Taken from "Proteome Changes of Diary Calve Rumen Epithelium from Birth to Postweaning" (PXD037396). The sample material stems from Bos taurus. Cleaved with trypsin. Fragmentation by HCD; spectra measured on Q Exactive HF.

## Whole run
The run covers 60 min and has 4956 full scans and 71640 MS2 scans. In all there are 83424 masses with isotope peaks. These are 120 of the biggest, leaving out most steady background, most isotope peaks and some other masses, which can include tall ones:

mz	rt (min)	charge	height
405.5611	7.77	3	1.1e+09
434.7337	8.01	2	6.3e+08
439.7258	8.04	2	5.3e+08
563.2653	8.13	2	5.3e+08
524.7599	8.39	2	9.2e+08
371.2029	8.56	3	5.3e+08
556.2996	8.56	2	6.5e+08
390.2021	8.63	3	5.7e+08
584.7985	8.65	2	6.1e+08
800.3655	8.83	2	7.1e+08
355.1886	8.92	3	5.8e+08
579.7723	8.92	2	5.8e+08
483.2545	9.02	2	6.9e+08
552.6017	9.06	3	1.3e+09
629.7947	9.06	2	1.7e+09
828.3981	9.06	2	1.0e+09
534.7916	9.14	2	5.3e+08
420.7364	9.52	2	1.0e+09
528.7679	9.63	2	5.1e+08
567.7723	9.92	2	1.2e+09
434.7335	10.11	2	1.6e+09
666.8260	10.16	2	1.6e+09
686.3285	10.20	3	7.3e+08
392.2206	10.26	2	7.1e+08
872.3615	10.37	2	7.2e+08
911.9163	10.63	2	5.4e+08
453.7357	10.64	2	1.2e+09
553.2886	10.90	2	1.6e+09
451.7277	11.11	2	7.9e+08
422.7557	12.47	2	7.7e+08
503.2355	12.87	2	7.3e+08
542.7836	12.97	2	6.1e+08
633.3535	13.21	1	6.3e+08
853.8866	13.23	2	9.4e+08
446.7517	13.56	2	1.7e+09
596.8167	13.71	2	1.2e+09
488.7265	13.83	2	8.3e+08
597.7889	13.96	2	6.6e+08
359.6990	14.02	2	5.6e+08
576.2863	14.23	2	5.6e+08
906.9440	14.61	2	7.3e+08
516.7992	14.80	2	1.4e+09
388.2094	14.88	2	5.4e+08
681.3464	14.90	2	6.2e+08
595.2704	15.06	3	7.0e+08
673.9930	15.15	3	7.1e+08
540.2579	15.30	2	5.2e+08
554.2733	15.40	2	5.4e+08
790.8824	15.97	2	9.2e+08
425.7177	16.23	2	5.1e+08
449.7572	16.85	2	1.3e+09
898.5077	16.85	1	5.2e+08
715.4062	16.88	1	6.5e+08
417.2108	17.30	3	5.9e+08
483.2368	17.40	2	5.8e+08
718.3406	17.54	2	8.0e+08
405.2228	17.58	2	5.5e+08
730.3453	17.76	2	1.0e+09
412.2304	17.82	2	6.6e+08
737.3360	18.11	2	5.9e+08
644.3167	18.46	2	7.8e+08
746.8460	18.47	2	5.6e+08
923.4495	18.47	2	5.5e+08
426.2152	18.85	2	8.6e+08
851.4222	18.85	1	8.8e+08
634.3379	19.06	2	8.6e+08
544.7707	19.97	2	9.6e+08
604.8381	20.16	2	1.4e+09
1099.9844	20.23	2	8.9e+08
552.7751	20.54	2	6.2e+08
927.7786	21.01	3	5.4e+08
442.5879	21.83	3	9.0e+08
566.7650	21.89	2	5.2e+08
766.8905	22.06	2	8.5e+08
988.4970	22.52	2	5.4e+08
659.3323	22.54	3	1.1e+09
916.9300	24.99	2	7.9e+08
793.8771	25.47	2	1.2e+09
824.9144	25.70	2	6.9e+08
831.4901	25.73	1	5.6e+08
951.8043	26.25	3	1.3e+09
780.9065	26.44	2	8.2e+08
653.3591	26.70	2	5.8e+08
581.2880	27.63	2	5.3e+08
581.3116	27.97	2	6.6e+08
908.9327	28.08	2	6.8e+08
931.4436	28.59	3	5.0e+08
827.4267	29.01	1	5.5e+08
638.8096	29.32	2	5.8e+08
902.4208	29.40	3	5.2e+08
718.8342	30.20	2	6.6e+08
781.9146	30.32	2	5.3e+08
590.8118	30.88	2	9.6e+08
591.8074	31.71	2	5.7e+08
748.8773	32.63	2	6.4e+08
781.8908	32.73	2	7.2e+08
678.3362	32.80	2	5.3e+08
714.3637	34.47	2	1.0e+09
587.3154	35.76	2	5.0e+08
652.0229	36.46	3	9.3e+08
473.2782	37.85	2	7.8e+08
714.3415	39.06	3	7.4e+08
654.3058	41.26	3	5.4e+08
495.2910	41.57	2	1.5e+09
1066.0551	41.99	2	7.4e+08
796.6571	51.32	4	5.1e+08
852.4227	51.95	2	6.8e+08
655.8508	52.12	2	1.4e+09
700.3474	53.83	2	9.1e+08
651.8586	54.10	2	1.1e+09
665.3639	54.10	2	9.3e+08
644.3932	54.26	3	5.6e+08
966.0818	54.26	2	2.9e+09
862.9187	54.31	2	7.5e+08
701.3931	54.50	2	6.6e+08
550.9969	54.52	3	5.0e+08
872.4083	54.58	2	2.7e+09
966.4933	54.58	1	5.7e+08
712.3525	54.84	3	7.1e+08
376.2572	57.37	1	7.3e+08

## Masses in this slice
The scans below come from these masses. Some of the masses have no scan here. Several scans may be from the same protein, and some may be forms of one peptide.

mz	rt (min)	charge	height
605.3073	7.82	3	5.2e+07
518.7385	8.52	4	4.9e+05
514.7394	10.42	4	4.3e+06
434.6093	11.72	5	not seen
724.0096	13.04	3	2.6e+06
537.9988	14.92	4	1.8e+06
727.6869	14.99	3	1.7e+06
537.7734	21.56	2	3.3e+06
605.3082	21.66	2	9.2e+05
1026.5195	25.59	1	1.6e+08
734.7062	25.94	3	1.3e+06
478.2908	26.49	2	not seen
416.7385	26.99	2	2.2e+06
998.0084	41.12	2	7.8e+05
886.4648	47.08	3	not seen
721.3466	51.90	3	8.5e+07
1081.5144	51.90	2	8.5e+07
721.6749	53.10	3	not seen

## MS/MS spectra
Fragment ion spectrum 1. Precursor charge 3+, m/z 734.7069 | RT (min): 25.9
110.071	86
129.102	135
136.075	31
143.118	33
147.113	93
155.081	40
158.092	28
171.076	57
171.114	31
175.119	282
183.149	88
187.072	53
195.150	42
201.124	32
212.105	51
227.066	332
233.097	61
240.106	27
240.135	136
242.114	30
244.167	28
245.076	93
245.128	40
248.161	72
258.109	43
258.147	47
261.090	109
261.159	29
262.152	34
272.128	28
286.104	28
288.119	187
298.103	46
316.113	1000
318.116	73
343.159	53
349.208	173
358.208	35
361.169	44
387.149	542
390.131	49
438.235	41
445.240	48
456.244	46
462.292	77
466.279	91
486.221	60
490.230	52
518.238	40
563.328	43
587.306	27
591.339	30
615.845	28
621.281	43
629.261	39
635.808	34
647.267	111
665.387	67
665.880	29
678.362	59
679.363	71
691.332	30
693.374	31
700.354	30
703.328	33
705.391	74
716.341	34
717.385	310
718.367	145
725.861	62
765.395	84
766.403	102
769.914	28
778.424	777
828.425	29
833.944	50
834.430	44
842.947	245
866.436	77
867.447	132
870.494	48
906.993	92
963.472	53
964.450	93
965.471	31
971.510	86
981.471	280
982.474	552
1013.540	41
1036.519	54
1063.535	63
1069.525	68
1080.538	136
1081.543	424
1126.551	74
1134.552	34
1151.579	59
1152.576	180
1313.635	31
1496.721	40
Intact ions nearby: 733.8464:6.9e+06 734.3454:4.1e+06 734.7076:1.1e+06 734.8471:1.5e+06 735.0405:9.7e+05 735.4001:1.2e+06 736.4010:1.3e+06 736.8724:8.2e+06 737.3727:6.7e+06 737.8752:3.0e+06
Peak assignments: 158.092 = y1-NH3; 175.119 = y1; 233.097 = a2; 261.090 = b2; 390.131 = b3; 490.230 = a4; 518.238 = b4; 587.306 = y5; 615.845 = y11++; 621.281 = b11-H2O++; 629.261 = b5-H2O; 647.267 = b5; 665.387 = y12++; 769.914 = y14-NH3++; 778.424 = y14++; 833.944 = y15-H2O++; 834.430 = y15-NH3++; 842.947 = y15++; 906.993 = y16++; 971.510 = y17++; 1013.540 = y9-NH3
Putative peptide: MEEKEPEVTVSSIRPVSER
Posterior probability: 90%
Lower-ranked matches: nothing close

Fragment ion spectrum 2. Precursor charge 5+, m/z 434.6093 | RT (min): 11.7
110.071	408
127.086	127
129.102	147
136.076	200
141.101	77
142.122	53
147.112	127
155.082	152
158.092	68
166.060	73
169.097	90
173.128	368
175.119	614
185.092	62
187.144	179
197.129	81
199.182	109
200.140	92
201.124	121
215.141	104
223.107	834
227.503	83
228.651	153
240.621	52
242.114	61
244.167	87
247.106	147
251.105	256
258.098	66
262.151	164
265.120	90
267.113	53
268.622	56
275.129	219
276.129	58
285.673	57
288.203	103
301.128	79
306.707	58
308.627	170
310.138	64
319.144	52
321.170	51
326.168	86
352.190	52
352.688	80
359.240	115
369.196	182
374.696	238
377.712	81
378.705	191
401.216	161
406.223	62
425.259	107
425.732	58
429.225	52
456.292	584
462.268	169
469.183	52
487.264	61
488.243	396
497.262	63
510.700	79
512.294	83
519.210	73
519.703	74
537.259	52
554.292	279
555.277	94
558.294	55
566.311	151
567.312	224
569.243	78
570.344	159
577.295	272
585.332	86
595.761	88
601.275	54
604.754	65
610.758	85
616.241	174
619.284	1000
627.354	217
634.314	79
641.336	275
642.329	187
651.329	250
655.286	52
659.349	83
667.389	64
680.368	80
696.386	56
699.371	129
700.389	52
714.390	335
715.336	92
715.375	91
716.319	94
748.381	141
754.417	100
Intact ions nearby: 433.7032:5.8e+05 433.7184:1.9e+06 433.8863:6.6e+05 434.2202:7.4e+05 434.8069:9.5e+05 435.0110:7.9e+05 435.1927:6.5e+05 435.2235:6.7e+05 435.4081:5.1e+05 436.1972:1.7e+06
Peak assignments: 110.071 = immonium H; 158.092 = y1-NH3; 175.119 = y1; 187.144 = a2; 197.129 = b2-H2O; 215.141 = b2; 240.621 = y4-NH3++; 326.168 = y6++; 369.196 = y3; 374.696 = y7++; 497.262 = y4; 537.259 = y5-NH3; 577.295 = y11-H2O++; 619.284 = y17+++; 634.314 = y6-NH3; 651.329 = y6; 716.319 = y13++; 748.381 = y7
Putative peptide: LTVASHEEMHNTAPPGQGHR
Posterior probability: 90%
Lower-ranked matches: nothing close

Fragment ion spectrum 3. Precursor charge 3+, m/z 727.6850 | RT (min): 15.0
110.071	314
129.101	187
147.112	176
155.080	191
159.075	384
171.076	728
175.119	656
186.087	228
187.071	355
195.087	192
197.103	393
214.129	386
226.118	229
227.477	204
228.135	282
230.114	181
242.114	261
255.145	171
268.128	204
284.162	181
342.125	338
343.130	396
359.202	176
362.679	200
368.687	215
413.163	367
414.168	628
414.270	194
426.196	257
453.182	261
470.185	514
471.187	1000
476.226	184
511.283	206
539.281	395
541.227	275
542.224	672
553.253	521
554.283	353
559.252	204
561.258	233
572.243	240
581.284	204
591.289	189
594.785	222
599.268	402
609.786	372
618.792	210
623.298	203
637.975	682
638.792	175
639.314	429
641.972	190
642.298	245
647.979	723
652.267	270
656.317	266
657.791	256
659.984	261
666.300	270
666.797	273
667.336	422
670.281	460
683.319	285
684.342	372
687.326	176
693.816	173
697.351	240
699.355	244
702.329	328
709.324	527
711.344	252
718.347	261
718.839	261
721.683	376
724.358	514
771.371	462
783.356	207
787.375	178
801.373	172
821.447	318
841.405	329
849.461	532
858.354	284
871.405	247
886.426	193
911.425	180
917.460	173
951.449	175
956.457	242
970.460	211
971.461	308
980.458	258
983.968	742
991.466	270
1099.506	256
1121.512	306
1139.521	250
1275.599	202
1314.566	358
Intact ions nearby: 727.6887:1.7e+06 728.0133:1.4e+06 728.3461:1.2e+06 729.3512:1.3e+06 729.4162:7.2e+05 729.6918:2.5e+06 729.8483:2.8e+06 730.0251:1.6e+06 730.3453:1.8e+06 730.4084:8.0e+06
Peak assignments: 175.119 = y1; 197.103 = b2-NH3; 214.129 = b2; 359.202 = y3; 368.687 = b7++; 426.196 = int. PQAE; 553.253 = y9++; 639.314 = b6; 657.791 = y11-NH3++; 666.300 = y11++; 666.797 = y11++ iso1; 718.347 = b7-H2O; 721.683 = prec-NH3+++; 771.371 = y13++; 849.461 = b8; 871.405 = y15++; 911.425 = b16++; 951.449 = b17-NH3++; 983.968 = y17++; 1314.566 = y11-NH3
Putative peptide: GRPQAEPIPEAEETC(cam)RPSR as its M+1 isotope
Posterior probability: 85%
Lower-ranked matches: nothing close

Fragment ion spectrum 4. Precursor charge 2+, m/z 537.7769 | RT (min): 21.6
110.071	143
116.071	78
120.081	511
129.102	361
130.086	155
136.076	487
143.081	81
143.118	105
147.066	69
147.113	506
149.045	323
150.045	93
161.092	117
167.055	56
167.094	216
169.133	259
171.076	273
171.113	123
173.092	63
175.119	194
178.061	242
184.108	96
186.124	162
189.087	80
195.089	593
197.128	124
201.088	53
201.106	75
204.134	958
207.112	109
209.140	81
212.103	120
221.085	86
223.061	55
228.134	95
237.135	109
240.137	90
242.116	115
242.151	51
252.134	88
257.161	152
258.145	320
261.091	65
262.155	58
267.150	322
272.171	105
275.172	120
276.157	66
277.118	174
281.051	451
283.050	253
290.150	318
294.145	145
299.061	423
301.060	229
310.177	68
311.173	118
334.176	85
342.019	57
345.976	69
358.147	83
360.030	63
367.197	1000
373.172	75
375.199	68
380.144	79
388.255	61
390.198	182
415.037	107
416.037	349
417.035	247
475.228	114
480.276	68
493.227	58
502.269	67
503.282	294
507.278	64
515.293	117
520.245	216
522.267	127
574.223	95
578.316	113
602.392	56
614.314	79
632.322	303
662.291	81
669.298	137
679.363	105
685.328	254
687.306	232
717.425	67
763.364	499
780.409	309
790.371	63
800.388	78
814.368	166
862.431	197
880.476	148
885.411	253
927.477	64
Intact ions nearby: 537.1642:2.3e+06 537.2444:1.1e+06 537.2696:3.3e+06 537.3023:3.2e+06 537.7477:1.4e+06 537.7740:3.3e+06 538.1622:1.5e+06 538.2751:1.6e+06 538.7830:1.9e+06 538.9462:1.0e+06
Peak assignments: 110.071 = immonium H; 129.102 = y1-H2O; 130.086 = y1-NH3; 136.076 = immonium Y; 147.113 = y1; 167.094 = a2; 195.089 = b2; 257.161 = y2-H2O; 258.145 = y2-NH3; 275.172 = y2; 358.147 = b3; 388.255 = y3; 574.223 = b5; 602.392 = y5; 669.298 = b6-H2O; 687.306 = b6; 717.425 = y6; 800.388 = b7; 880.476 = y7
Putative peptide: GHYDTLIQK
Posterior probability: 90%
Lower-ranked matches: nothing close

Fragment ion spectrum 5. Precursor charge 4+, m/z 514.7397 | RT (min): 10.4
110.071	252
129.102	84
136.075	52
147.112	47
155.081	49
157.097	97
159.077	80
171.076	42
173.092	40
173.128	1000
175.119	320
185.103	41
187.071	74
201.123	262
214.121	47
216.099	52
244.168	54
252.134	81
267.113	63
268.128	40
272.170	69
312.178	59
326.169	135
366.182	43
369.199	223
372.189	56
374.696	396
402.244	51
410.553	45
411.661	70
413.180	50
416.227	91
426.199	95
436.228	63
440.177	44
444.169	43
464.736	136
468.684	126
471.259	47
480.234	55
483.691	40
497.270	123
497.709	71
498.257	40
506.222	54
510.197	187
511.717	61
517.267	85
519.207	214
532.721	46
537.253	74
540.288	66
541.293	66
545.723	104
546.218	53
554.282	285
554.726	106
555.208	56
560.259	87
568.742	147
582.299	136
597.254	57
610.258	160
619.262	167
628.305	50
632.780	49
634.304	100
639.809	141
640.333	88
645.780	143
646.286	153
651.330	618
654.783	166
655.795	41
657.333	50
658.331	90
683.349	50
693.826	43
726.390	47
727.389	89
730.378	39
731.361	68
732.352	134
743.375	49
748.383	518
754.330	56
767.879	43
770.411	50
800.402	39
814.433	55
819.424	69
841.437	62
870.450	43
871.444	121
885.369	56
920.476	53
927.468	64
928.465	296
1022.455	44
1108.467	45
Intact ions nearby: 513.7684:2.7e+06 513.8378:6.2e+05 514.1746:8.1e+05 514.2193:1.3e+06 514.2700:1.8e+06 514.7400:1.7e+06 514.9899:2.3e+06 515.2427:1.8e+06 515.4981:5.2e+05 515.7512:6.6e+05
Relative to scan 2, this peptide measures about 113.08 Da lighter. The peaks in common include that scan's y1, y3, y6, y6++, y7 and y7++.
Peak assignments: 110.071 = immonium H; 155.081 = int. PG; 159.077 = int. AS; 173.092 = int. TA; 173.128 = a2; 175.119 = y1; 185.103 = y3++; 201.123 = b2; 216.099 = int. NT; 244.168 = a3; 252.134 = int. PPG; 312.178 = y2; 326.169 = y6++; 366.182 = y7-NH3++; 369.199 = y3; 374.696 = y7++; 413.180 = b11+++; 480.234 = y4-NH3; 511.717 = b9++; 537.253 = y5-NH3; 554.282 = y5; 568.742 = b10++; 610.258 = b11-H2O++; 619.262 = b11++; 634.304 = y6-NH3; 645.780 = b12-H2O++; 646.286 = b12-H2O++ iso1; 651.330 = y6; 654.783 = b12++; 731.361 = y7-NH3; 748.383 = y7; 754.330 = b7; 819.424 = y8; 885.369 = b8; 920.476 = y9
Putative peptide: TVASHEEMHNTAPPGQGHR
Posterior probability: 99%
Lower-ranked matches: nothing close

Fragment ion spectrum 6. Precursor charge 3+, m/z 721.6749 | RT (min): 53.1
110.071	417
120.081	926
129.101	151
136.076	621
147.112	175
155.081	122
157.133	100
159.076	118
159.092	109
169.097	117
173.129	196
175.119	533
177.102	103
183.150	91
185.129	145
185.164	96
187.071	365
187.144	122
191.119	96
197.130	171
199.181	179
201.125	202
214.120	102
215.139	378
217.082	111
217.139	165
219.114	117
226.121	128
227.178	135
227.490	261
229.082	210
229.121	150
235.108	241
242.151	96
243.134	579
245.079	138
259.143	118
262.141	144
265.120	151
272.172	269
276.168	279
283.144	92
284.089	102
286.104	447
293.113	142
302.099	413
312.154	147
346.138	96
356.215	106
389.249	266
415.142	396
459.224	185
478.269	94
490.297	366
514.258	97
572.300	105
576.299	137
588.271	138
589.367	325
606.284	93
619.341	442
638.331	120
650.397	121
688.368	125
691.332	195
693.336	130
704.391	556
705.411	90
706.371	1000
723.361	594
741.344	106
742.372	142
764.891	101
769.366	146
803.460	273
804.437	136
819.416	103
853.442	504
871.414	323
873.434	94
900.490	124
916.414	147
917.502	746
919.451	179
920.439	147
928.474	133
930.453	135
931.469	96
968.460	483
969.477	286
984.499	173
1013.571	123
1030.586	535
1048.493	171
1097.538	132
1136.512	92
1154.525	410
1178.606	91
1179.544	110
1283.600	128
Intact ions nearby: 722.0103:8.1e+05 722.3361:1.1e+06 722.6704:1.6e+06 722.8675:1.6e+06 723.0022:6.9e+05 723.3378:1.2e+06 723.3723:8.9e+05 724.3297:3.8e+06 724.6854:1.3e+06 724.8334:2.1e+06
Peak assignments: 129.101 = y1-H2O; 147.112 = y1; 226.121 = b2-NH3; 229.121 = y4-H2O++; 262.141 = y2; 514.258 = b5; 576.299 = y5; 691.332 = y6; 742.372 = b7; 871.414 = b8; 919.451 = y8; 984.499 = b9; 1048.493 = y9; 1097.538 = b10-H2O
Putative peptide: KNEAAIN(deam)EIMEDLDTNVDK
Posterior probability: 85%
Lower-ranked matches: KN(deam)EAAINEIMEDLDTNVDK (prob. 5%)

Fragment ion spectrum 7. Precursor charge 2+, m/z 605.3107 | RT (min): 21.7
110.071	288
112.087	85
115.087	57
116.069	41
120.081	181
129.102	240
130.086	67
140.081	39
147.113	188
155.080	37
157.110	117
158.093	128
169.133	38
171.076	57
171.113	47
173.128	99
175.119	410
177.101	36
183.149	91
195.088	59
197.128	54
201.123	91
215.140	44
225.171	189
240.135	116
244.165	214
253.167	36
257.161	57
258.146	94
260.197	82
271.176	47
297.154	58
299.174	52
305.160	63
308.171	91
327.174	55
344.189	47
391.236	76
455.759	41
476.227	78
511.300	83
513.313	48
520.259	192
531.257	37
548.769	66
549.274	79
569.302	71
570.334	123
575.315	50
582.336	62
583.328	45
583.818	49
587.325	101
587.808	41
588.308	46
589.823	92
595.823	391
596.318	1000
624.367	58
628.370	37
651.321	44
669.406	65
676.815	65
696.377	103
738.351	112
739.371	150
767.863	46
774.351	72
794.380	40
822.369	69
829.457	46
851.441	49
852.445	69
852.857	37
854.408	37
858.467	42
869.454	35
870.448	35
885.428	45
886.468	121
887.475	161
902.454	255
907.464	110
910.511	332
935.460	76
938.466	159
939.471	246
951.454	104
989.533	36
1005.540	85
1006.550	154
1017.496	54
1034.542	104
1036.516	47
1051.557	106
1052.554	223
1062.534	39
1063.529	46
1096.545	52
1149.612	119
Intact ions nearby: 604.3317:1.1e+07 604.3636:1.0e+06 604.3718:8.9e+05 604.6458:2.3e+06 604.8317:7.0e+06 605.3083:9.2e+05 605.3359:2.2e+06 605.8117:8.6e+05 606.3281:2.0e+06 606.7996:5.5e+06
Compared with scan 4, the neutral mass is about 135.07 Da heavier. The peaks in common include that scan's y1. Moved by the same mass: that scan's b6 to 822.369 (b7 here), b7 to 935.460 (b8 here).
Peak assignments: 110.071 = immonium H; 129.102 = y1-H2O; 130.086 = y1-NH3; 147.113 = y1; 171.113 = b2; 257.161 = y2-H2O; 258.146 = y2-NH3; 308.171 = b3; 520.259 = y8++; 548.769 = y9++; 549.274 = y9++ iso1; 596.318 = prec-H2O++; 794.380 = a7; 822.369 = b7; 885.428 = y7-NH3; 902.454 = y7; 907.464 = a8; 935.460 = b8; 1063.529 = b9; 1096.545 = y9
Putative peptide: LGHYDTLIQK with a sodium ion in place of a proton (+21.982 Da); the site is not settled
Posterior probability: 90%
Lower-ranked matches: nothing close

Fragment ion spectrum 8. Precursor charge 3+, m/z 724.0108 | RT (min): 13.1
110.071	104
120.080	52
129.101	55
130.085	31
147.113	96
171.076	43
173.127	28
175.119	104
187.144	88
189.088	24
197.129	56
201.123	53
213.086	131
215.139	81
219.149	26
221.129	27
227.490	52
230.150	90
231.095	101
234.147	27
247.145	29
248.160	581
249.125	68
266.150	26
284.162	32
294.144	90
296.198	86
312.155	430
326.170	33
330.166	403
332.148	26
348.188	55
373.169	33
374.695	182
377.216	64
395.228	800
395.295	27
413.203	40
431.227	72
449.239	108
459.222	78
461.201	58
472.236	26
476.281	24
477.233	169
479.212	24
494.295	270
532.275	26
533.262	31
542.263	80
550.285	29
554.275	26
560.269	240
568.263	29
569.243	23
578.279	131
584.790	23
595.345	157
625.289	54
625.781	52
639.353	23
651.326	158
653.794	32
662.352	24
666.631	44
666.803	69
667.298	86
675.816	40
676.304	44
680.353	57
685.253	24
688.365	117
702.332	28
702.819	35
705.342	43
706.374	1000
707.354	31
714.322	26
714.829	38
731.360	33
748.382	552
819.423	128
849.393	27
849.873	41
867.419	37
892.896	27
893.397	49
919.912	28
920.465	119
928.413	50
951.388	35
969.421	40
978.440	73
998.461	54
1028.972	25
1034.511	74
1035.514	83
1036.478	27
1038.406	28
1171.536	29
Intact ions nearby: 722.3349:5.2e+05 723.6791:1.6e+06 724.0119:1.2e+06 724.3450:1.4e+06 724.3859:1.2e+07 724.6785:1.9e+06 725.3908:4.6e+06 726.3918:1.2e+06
Peak assignments: 110.071 = immonium H; 175.119 = y1; 187.144 = a2; 197.129 = b2-H2O; 215.139 = b2; 266.150 = int. APP; 296.198 = b3-H2O; 326.170 = y6++; 374.695 = y7++; 554.275 = y5; 568.263 = b10++; 625.781 = b11++; 651.326 = y6; 667.298 = b12-H2O++; 676.304 = b12++; 702.819 = b13-H2O++; 731.360 = y7-NH3; 748.382 = y7; 819.423 = y8; 849.873 = y15++; 867.419 = b8; 892.896 = b17-NH3++; 893.397 = y16++; 919.912 = y17-H2O++; 920.465 = y9; 978.440 = y18++; 998.461 = b9; 1028.972 = y19++
Putative peptide: LTVASHEEMHN(deam)TAPPGQGHR
Posterior probability: 50%
Lower-ranked matches: LTVASHEEMHNTAPPGQGHR as its M+1 isotope (prob. 50%)

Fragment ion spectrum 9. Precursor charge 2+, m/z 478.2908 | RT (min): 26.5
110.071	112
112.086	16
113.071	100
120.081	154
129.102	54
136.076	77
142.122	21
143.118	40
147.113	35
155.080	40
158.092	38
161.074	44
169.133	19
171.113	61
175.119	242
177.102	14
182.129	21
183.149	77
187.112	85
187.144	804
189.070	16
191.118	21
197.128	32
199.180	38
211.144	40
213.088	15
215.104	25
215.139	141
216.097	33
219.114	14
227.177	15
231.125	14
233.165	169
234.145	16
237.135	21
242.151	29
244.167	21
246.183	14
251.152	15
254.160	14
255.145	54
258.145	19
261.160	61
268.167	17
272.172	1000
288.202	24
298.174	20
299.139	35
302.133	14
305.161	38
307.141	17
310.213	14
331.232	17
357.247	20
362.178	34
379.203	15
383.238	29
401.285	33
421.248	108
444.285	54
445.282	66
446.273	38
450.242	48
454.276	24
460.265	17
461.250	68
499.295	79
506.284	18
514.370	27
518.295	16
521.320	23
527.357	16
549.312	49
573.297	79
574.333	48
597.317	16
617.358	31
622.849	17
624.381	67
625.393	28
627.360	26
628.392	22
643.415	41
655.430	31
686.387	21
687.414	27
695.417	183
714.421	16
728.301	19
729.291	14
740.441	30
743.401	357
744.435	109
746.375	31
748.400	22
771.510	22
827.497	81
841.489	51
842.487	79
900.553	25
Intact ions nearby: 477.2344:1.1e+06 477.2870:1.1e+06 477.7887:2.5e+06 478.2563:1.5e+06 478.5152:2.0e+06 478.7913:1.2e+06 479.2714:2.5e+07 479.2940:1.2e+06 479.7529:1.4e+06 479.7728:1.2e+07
Peak assignments: 110.071 = immonium H; 120.081 = immonium F; 129.102 = y1-H2O; 147.113 = y1; 233.165 = a2; 246.183 = y2; 261.160 = b2; 383.238 = y3; 454.276 = y4; 624.381 = y6; 695.417 = y7; 842.487 = y8
Putative peptide: LFAGLAHVK
Posterior probability: 90%
Lower-ranked matches: nothing close
Probable co-eluting peptide: GMTNEEKEILIR/3 at m/z 478.25, with 175.119 = y1; 189.070 = b2; 288.202 = y2; 401.285 = y3; 514.370 = y4; 643.415 = y5; 771.510 = y6; 900.553 = y7

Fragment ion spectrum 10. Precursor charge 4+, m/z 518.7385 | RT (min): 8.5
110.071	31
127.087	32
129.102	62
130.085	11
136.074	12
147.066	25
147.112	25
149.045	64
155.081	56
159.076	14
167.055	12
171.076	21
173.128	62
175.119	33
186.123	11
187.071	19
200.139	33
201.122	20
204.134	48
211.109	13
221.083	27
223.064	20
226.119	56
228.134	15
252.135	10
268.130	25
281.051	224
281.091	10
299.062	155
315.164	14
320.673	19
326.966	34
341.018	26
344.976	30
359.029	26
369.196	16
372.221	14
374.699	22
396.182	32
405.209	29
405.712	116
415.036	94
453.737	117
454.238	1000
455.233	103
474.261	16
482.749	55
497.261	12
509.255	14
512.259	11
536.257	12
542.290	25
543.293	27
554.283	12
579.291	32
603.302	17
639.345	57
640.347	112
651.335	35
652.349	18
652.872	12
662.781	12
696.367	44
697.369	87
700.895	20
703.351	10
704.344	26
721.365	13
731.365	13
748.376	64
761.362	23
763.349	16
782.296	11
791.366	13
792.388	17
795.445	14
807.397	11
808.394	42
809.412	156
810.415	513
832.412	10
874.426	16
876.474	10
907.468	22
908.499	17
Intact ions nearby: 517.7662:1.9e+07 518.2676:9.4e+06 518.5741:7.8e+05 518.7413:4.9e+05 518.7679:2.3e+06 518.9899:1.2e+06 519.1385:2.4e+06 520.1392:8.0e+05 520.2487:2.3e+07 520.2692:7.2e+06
Relative to scan 5, this peptide measures about 16.00 Da heavier. The peaks in common include that scan's b2, y1, y3, y5, y6, y7 and y7++. Shifted by that mass, divided by the ion's charge: that scan's b12++ to 662.781.
Peak assignments: 110.071 = immonium H; 173.128 = a2; 175.119 = y1; 201.122 = b2; 369.196 = y3; 374.699 = y7++; 497.261 = y4; 509.255 = y10-NH3++; 554.283 = y5; 651.335 = y6; 662.781 = b12++; 731.365 = y7-NH3; 748.376 = y7
Putative peptide: TVASHEEM(ox)HNTAPPGQGHR
Posterior probability: 70%
Lower-ranked matches: nothing close

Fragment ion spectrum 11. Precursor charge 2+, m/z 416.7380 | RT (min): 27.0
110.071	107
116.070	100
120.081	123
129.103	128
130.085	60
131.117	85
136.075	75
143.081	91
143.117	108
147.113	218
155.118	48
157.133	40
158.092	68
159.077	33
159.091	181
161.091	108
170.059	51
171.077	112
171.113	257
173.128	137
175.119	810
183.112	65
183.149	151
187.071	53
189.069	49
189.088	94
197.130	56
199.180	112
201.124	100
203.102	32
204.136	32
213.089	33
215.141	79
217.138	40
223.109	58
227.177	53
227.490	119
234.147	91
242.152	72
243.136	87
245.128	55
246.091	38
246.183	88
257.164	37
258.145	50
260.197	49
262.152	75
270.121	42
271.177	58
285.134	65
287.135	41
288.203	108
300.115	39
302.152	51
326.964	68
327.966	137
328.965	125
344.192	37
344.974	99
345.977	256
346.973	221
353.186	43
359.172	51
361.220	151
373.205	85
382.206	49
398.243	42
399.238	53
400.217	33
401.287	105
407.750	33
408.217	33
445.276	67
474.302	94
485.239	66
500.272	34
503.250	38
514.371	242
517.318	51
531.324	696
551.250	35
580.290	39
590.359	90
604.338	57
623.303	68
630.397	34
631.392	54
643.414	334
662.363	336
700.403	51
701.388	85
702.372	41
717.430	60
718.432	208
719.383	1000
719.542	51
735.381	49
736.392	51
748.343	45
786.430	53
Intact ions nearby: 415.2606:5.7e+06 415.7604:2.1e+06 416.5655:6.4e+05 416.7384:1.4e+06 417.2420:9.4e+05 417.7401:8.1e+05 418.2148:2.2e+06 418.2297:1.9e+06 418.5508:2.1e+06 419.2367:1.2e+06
Peak assignments: 143.117 = a2; 158.092 = y1-NH3; 171.113 = b2; 175.119 = y1; 245.128 = y2-NH3; 246.091 = int. GMG; 257.164 = y5-H2O++; 262.152 = y2; 302.152 = b3; 344.192 = y3-NH3; 359.172 = b4; 361.220 = y3; 474.302 = y4; 531.324 = y5; 662.363 = y6; 719.383 = y7
Putative peptide: LGMGLVSR
Posterior probability: 99%
Lower-ranked matches: nothing close

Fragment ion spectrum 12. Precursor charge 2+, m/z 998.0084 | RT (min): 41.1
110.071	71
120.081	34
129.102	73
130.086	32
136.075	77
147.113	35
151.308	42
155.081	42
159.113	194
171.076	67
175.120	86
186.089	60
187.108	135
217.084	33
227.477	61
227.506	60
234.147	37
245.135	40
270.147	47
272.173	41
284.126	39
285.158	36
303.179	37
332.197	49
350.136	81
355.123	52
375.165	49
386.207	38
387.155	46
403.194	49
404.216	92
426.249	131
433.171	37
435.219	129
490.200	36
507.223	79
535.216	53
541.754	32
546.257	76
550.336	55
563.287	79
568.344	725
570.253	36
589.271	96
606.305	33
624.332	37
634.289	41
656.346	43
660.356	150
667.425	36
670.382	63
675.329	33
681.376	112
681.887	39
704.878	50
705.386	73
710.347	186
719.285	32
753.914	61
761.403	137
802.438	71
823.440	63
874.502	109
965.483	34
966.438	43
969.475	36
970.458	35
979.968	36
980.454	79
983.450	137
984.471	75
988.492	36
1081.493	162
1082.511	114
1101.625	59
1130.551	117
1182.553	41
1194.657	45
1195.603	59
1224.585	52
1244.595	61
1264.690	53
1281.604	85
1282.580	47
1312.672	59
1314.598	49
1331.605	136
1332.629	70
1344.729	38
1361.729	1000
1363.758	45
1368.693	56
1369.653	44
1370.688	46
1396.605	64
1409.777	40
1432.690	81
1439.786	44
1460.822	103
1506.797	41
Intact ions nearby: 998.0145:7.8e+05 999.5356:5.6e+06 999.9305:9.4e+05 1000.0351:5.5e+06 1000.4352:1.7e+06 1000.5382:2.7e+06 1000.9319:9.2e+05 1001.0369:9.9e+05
Peak assignments: 110.071 = immonium H; 136.075 = immonium Y; 175.120 = y1; 186.089 = b2; 272.173 = y2; 350.136 = int. EGY; 355.123 = b4-NH3; 426.249 = y4; 507.223 = a5; 535.216 = b5; 624.332 = y11-NH3++; 634.289 = b6; 660.356 = y6; 681.376 = y12++; 761.403 = y7; 874.502 = y8; 1101.625 = y10; 1264.690 = y11; 1344.729 = y12-NH3; 1361.729 = y12; 1432.690 = b13; 1460.822 = y13
Putative peptide: GQEGYVPYNILTPHPGPR
Posterior probability: 99%
Lower-ranked matches: nothing close
Probable co-eluting peptide: SVTDC(cam)TSNFC(cam)LFQSNSK/2 at m/z 997.93, with 147.113 = y1; 187.108 = b2; 234.147 = y2; 435.219 = y4; 710.347 = y6; 823.440 = y7; 1331.605 = y11

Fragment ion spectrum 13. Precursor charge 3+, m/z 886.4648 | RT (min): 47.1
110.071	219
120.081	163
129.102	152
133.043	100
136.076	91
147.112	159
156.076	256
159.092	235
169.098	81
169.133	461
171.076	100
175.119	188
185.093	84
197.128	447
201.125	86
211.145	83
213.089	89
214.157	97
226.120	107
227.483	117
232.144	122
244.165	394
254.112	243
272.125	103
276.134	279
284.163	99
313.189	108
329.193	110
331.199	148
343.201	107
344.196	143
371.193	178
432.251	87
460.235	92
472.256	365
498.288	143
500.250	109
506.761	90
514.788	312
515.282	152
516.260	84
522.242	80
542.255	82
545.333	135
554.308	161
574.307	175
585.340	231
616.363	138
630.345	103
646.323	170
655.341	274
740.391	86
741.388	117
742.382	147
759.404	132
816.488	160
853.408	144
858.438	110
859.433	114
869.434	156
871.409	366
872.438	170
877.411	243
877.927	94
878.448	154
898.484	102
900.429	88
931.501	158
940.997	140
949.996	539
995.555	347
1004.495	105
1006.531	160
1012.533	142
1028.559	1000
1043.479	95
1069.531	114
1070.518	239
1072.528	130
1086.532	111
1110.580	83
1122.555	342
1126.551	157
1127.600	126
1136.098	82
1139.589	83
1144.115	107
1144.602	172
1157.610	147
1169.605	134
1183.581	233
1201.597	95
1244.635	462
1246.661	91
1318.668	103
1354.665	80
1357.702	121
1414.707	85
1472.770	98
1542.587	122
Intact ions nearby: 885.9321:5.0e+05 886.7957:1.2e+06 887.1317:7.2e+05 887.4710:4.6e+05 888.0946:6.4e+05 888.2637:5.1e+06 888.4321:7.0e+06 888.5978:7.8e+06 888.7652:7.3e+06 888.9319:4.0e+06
Peak assignments: -
Putative peptide: unknown

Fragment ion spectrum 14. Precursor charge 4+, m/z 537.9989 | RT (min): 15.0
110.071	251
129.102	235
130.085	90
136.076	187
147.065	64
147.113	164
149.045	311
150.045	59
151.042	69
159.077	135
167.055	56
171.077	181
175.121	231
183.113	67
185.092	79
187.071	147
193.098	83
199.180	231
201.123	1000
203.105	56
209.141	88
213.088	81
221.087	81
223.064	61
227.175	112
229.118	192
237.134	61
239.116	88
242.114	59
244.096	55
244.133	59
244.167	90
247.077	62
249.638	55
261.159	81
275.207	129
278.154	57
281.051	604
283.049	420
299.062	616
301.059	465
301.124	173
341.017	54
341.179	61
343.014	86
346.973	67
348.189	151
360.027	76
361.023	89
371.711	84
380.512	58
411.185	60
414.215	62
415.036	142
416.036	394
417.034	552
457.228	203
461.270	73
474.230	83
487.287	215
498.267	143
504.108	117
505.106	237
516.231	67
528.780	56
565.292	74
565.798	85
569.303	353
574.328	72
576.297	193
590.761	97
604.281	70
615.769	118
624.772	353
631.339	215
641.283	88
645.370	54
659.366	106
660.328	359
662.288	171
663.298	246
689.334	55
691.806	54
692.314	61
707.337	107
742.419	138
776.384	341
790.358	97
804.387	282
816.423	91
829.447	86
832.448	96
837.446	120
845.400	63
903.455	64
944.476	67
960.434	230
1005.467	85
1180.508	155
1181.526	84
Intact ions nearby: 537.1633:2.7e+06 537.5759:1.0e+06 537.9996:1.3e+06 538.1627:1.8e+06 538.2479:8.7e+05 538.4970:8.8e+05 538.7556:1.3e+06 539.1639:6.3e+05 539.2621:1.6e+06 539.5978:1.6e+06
Peak assignments: 110.071 = immonium H; 129.102 = y1-H2O; 130.085 = y1-NH3; 147.113 = y1; 239.116 = b2; 244.133 = y2-NH3; 261.159 = y2; 348.189 = y3; 461.270 = y4; 576.297 = y5; 604.281 = b5; 615.769 = b11-H2O++; 624.772 = b11++; 689.334 = y6-H2O; 707.337 = y6; 804.387 = y7; 829.447 = b7; 944.476 = b8
Putative peptide: HTHIDKPDC(cam)SGPPMDISNK
Posterior probability: 90%
Lower-ranked matches: nothing close

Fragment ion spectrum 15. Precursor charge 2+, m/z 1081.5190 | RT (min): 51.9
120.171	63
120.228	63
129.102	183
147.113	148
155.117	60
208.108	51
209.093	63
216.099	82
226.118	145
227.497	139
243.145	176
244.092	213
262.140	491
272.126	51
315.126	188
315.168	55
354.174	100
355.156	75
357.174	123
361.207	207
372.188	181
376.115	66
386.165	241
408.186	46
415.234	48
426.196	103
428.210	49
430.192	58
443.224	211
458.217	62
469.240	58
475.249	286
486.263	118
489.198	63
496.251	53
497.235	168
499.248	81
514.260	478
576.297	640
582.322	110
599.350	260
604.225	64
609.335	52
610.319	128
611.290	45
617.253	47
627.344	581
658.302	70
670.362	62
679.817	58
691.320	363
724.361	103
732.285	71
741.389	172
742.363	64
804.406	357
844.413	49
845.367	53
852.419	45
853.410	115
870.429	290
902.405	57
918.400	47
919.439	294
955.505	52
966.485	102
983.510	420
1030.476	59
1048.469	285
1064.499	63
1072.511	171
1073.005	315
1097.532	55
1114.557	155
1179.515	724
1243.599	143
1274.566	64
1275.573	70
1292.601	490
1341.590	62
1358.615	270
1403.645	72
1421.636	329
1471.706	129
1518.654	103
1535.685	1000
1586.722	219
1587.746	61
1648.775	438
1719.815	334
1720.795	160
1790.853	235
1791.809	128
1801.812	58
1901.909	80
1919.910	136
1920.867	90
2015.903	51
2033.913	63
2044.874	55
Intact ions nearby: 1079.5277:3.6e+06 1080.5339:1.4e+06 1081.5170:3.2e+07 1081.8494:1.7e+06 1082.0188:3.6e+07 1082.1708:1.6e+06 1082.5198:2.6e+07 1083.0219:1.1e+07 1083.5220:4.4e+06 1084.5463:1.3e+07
Compared with scan 6, this peptide measures about 0.98 Da lighter. The peaks in common include that scan's b5, y1, y2, y5, y6 and y8. Shifted by that mass: scan 6's b7 to 741.389, b8 to 870.429, b9 to 983.510.
Peak assignments: 129.102 = y1-H2O; 147.113 = y1; 216.099 = int. TN; 226.118 = b2-NH3; 243.145 = b2; 244.092 = int. NE; 262.140 = y2; 272.126 = int. EAA; 315.126 = int. NEA; 315.168 = int. TNV; 354.174 = b3-H2O; 355.156 = b3-NH3; 357.174 = int. INE; 361.207 = y3; 372.188 = b3; 376.115 = int. MED; 386.165 = int. NEAA; 426.196 = b4-NH3; 428.210 = int. AINE; 430.192 = int. DTNV; 443.224 = b4; 458.217 = y4-NH3; 475.249 = y4; 486.263 = a5; 489.198 = int. IMED; 496.251 = b5-H2O; 497.235 = b5-NH3; 514.260 = b5; 576.297 = y5; 599.350 = a6; 609.335 = b6-H2O; 610.319 = b6-NH3; 627.344 = b6; 679.817 = b12++; 691.320 = y6; 724.361 = b7-NH3; 741.389 = b7; 804.406 = y7; 852.419 = b8-H2O; 853.410 = b8-NH3; 870.429 = b8; 902.405 = y8-NH3; 919.439 = y8; 966.485 = b9-NH3; 983.510 = b9; 1030.476 = y9-H2O; 1048.469 = y9; 1072.511 = prec-H2O++; 1073.005 = prec-NH3++; 1097.532 = b10-NH3; 1114.557 = b10; 1179.515 = y10; 1243.599 = b11; 1275.573 = y11-NH3; 1292.601 = y11; 1341.590 = b12-NH3; 1358.615 = b12; 1403.645 = y12-H2O; 1421.636 = y12; 1471.706 = b13; 1518.654 = y13-NH3; 1535.685 = y13; 1586.722 = b14; 1648.775 = y14; 1719.815 = y15; 1790.853 = y16; 1801.812 = b16; 1901.909 = y17-H2O; 1919.910 = y17; 2015.903 = b18; 2033.913 = y18
Putative peptide: KNEAAINEIMEDLDTNVDK
Posterior probability: 99%
Lower-ranked matches: nothing close

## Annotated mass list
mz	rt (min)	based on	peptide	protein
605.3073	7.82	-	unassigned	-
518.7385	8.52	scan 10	TVASHEEM(ox)HNTAPPGQGHR (uncertain)	S100A9, if the peptide is right
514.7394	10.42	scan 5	TVASHEEMHNTAPPGQGHR	S100A9
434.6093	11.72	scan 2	LTVASHEEMHNTAPPGQGHR	S100A9
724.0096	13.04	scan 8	LTVASHEEMHN(deam)TAPPGQGHR (uncertain)	S100A9
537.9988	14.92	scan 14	HTHIDKPDC(cam)SGPPMDISNK	TM9SF2
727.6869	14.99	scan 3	GRPQAEPIPEAEETC(cam)RPSR as its M+1 isotope	EPS8L1
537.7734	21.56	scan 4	GHYDTLIQK	S100A9
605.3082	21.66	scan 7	LGHYDTLIQK + a sodium ion in place of a proton (+21.982 Da) (site open)	S100A9
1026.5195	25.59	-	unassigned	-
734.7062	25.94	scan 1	MEEKEPEVTVSSIRPVSER	ARFGAP2
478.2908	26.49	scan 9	LFAGLAHVK	CRYL1
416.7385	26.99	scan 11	LGMGLVSR	ARFGAP2
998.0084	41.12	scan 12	GQEGYVPYNILTPHPGPR	EPS8L1
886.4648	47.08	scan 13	unassigned	-
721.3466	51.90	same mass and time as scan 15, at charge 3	KNEAAINEIMEDLDTNVDK	S100A9
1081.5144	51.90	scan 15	KNEAAINEIMEDLDTNVDK	S100A9
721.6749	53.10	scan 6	KNEAAIN(deam)EIMEDLDTNVDK (site uncertain)	S100A9

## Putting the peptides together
- Scans 1 and 11: 2 peptides of ADP-ribosylation factor GTPase-activating protein 2 (ARFGAP2, A1L520). These scans cover residues 305-312 and 383-401 of its 520 residues.
- Scans 2, 4, 5, 6, 7, 8 and 15: 5 peptides of Protein S100-A9 (S100A9, P28783). These scans cover residues 26-35, 54-72 and 86-105 of its 156 residues. Scan 10 may belong here too.
- Scans 3 and 12: 2 peptides of EPS8 like 1 (EPS8L1, A0ABI0P7P4). These scans cover residues 272-290 and 583-600 of its 814 residues.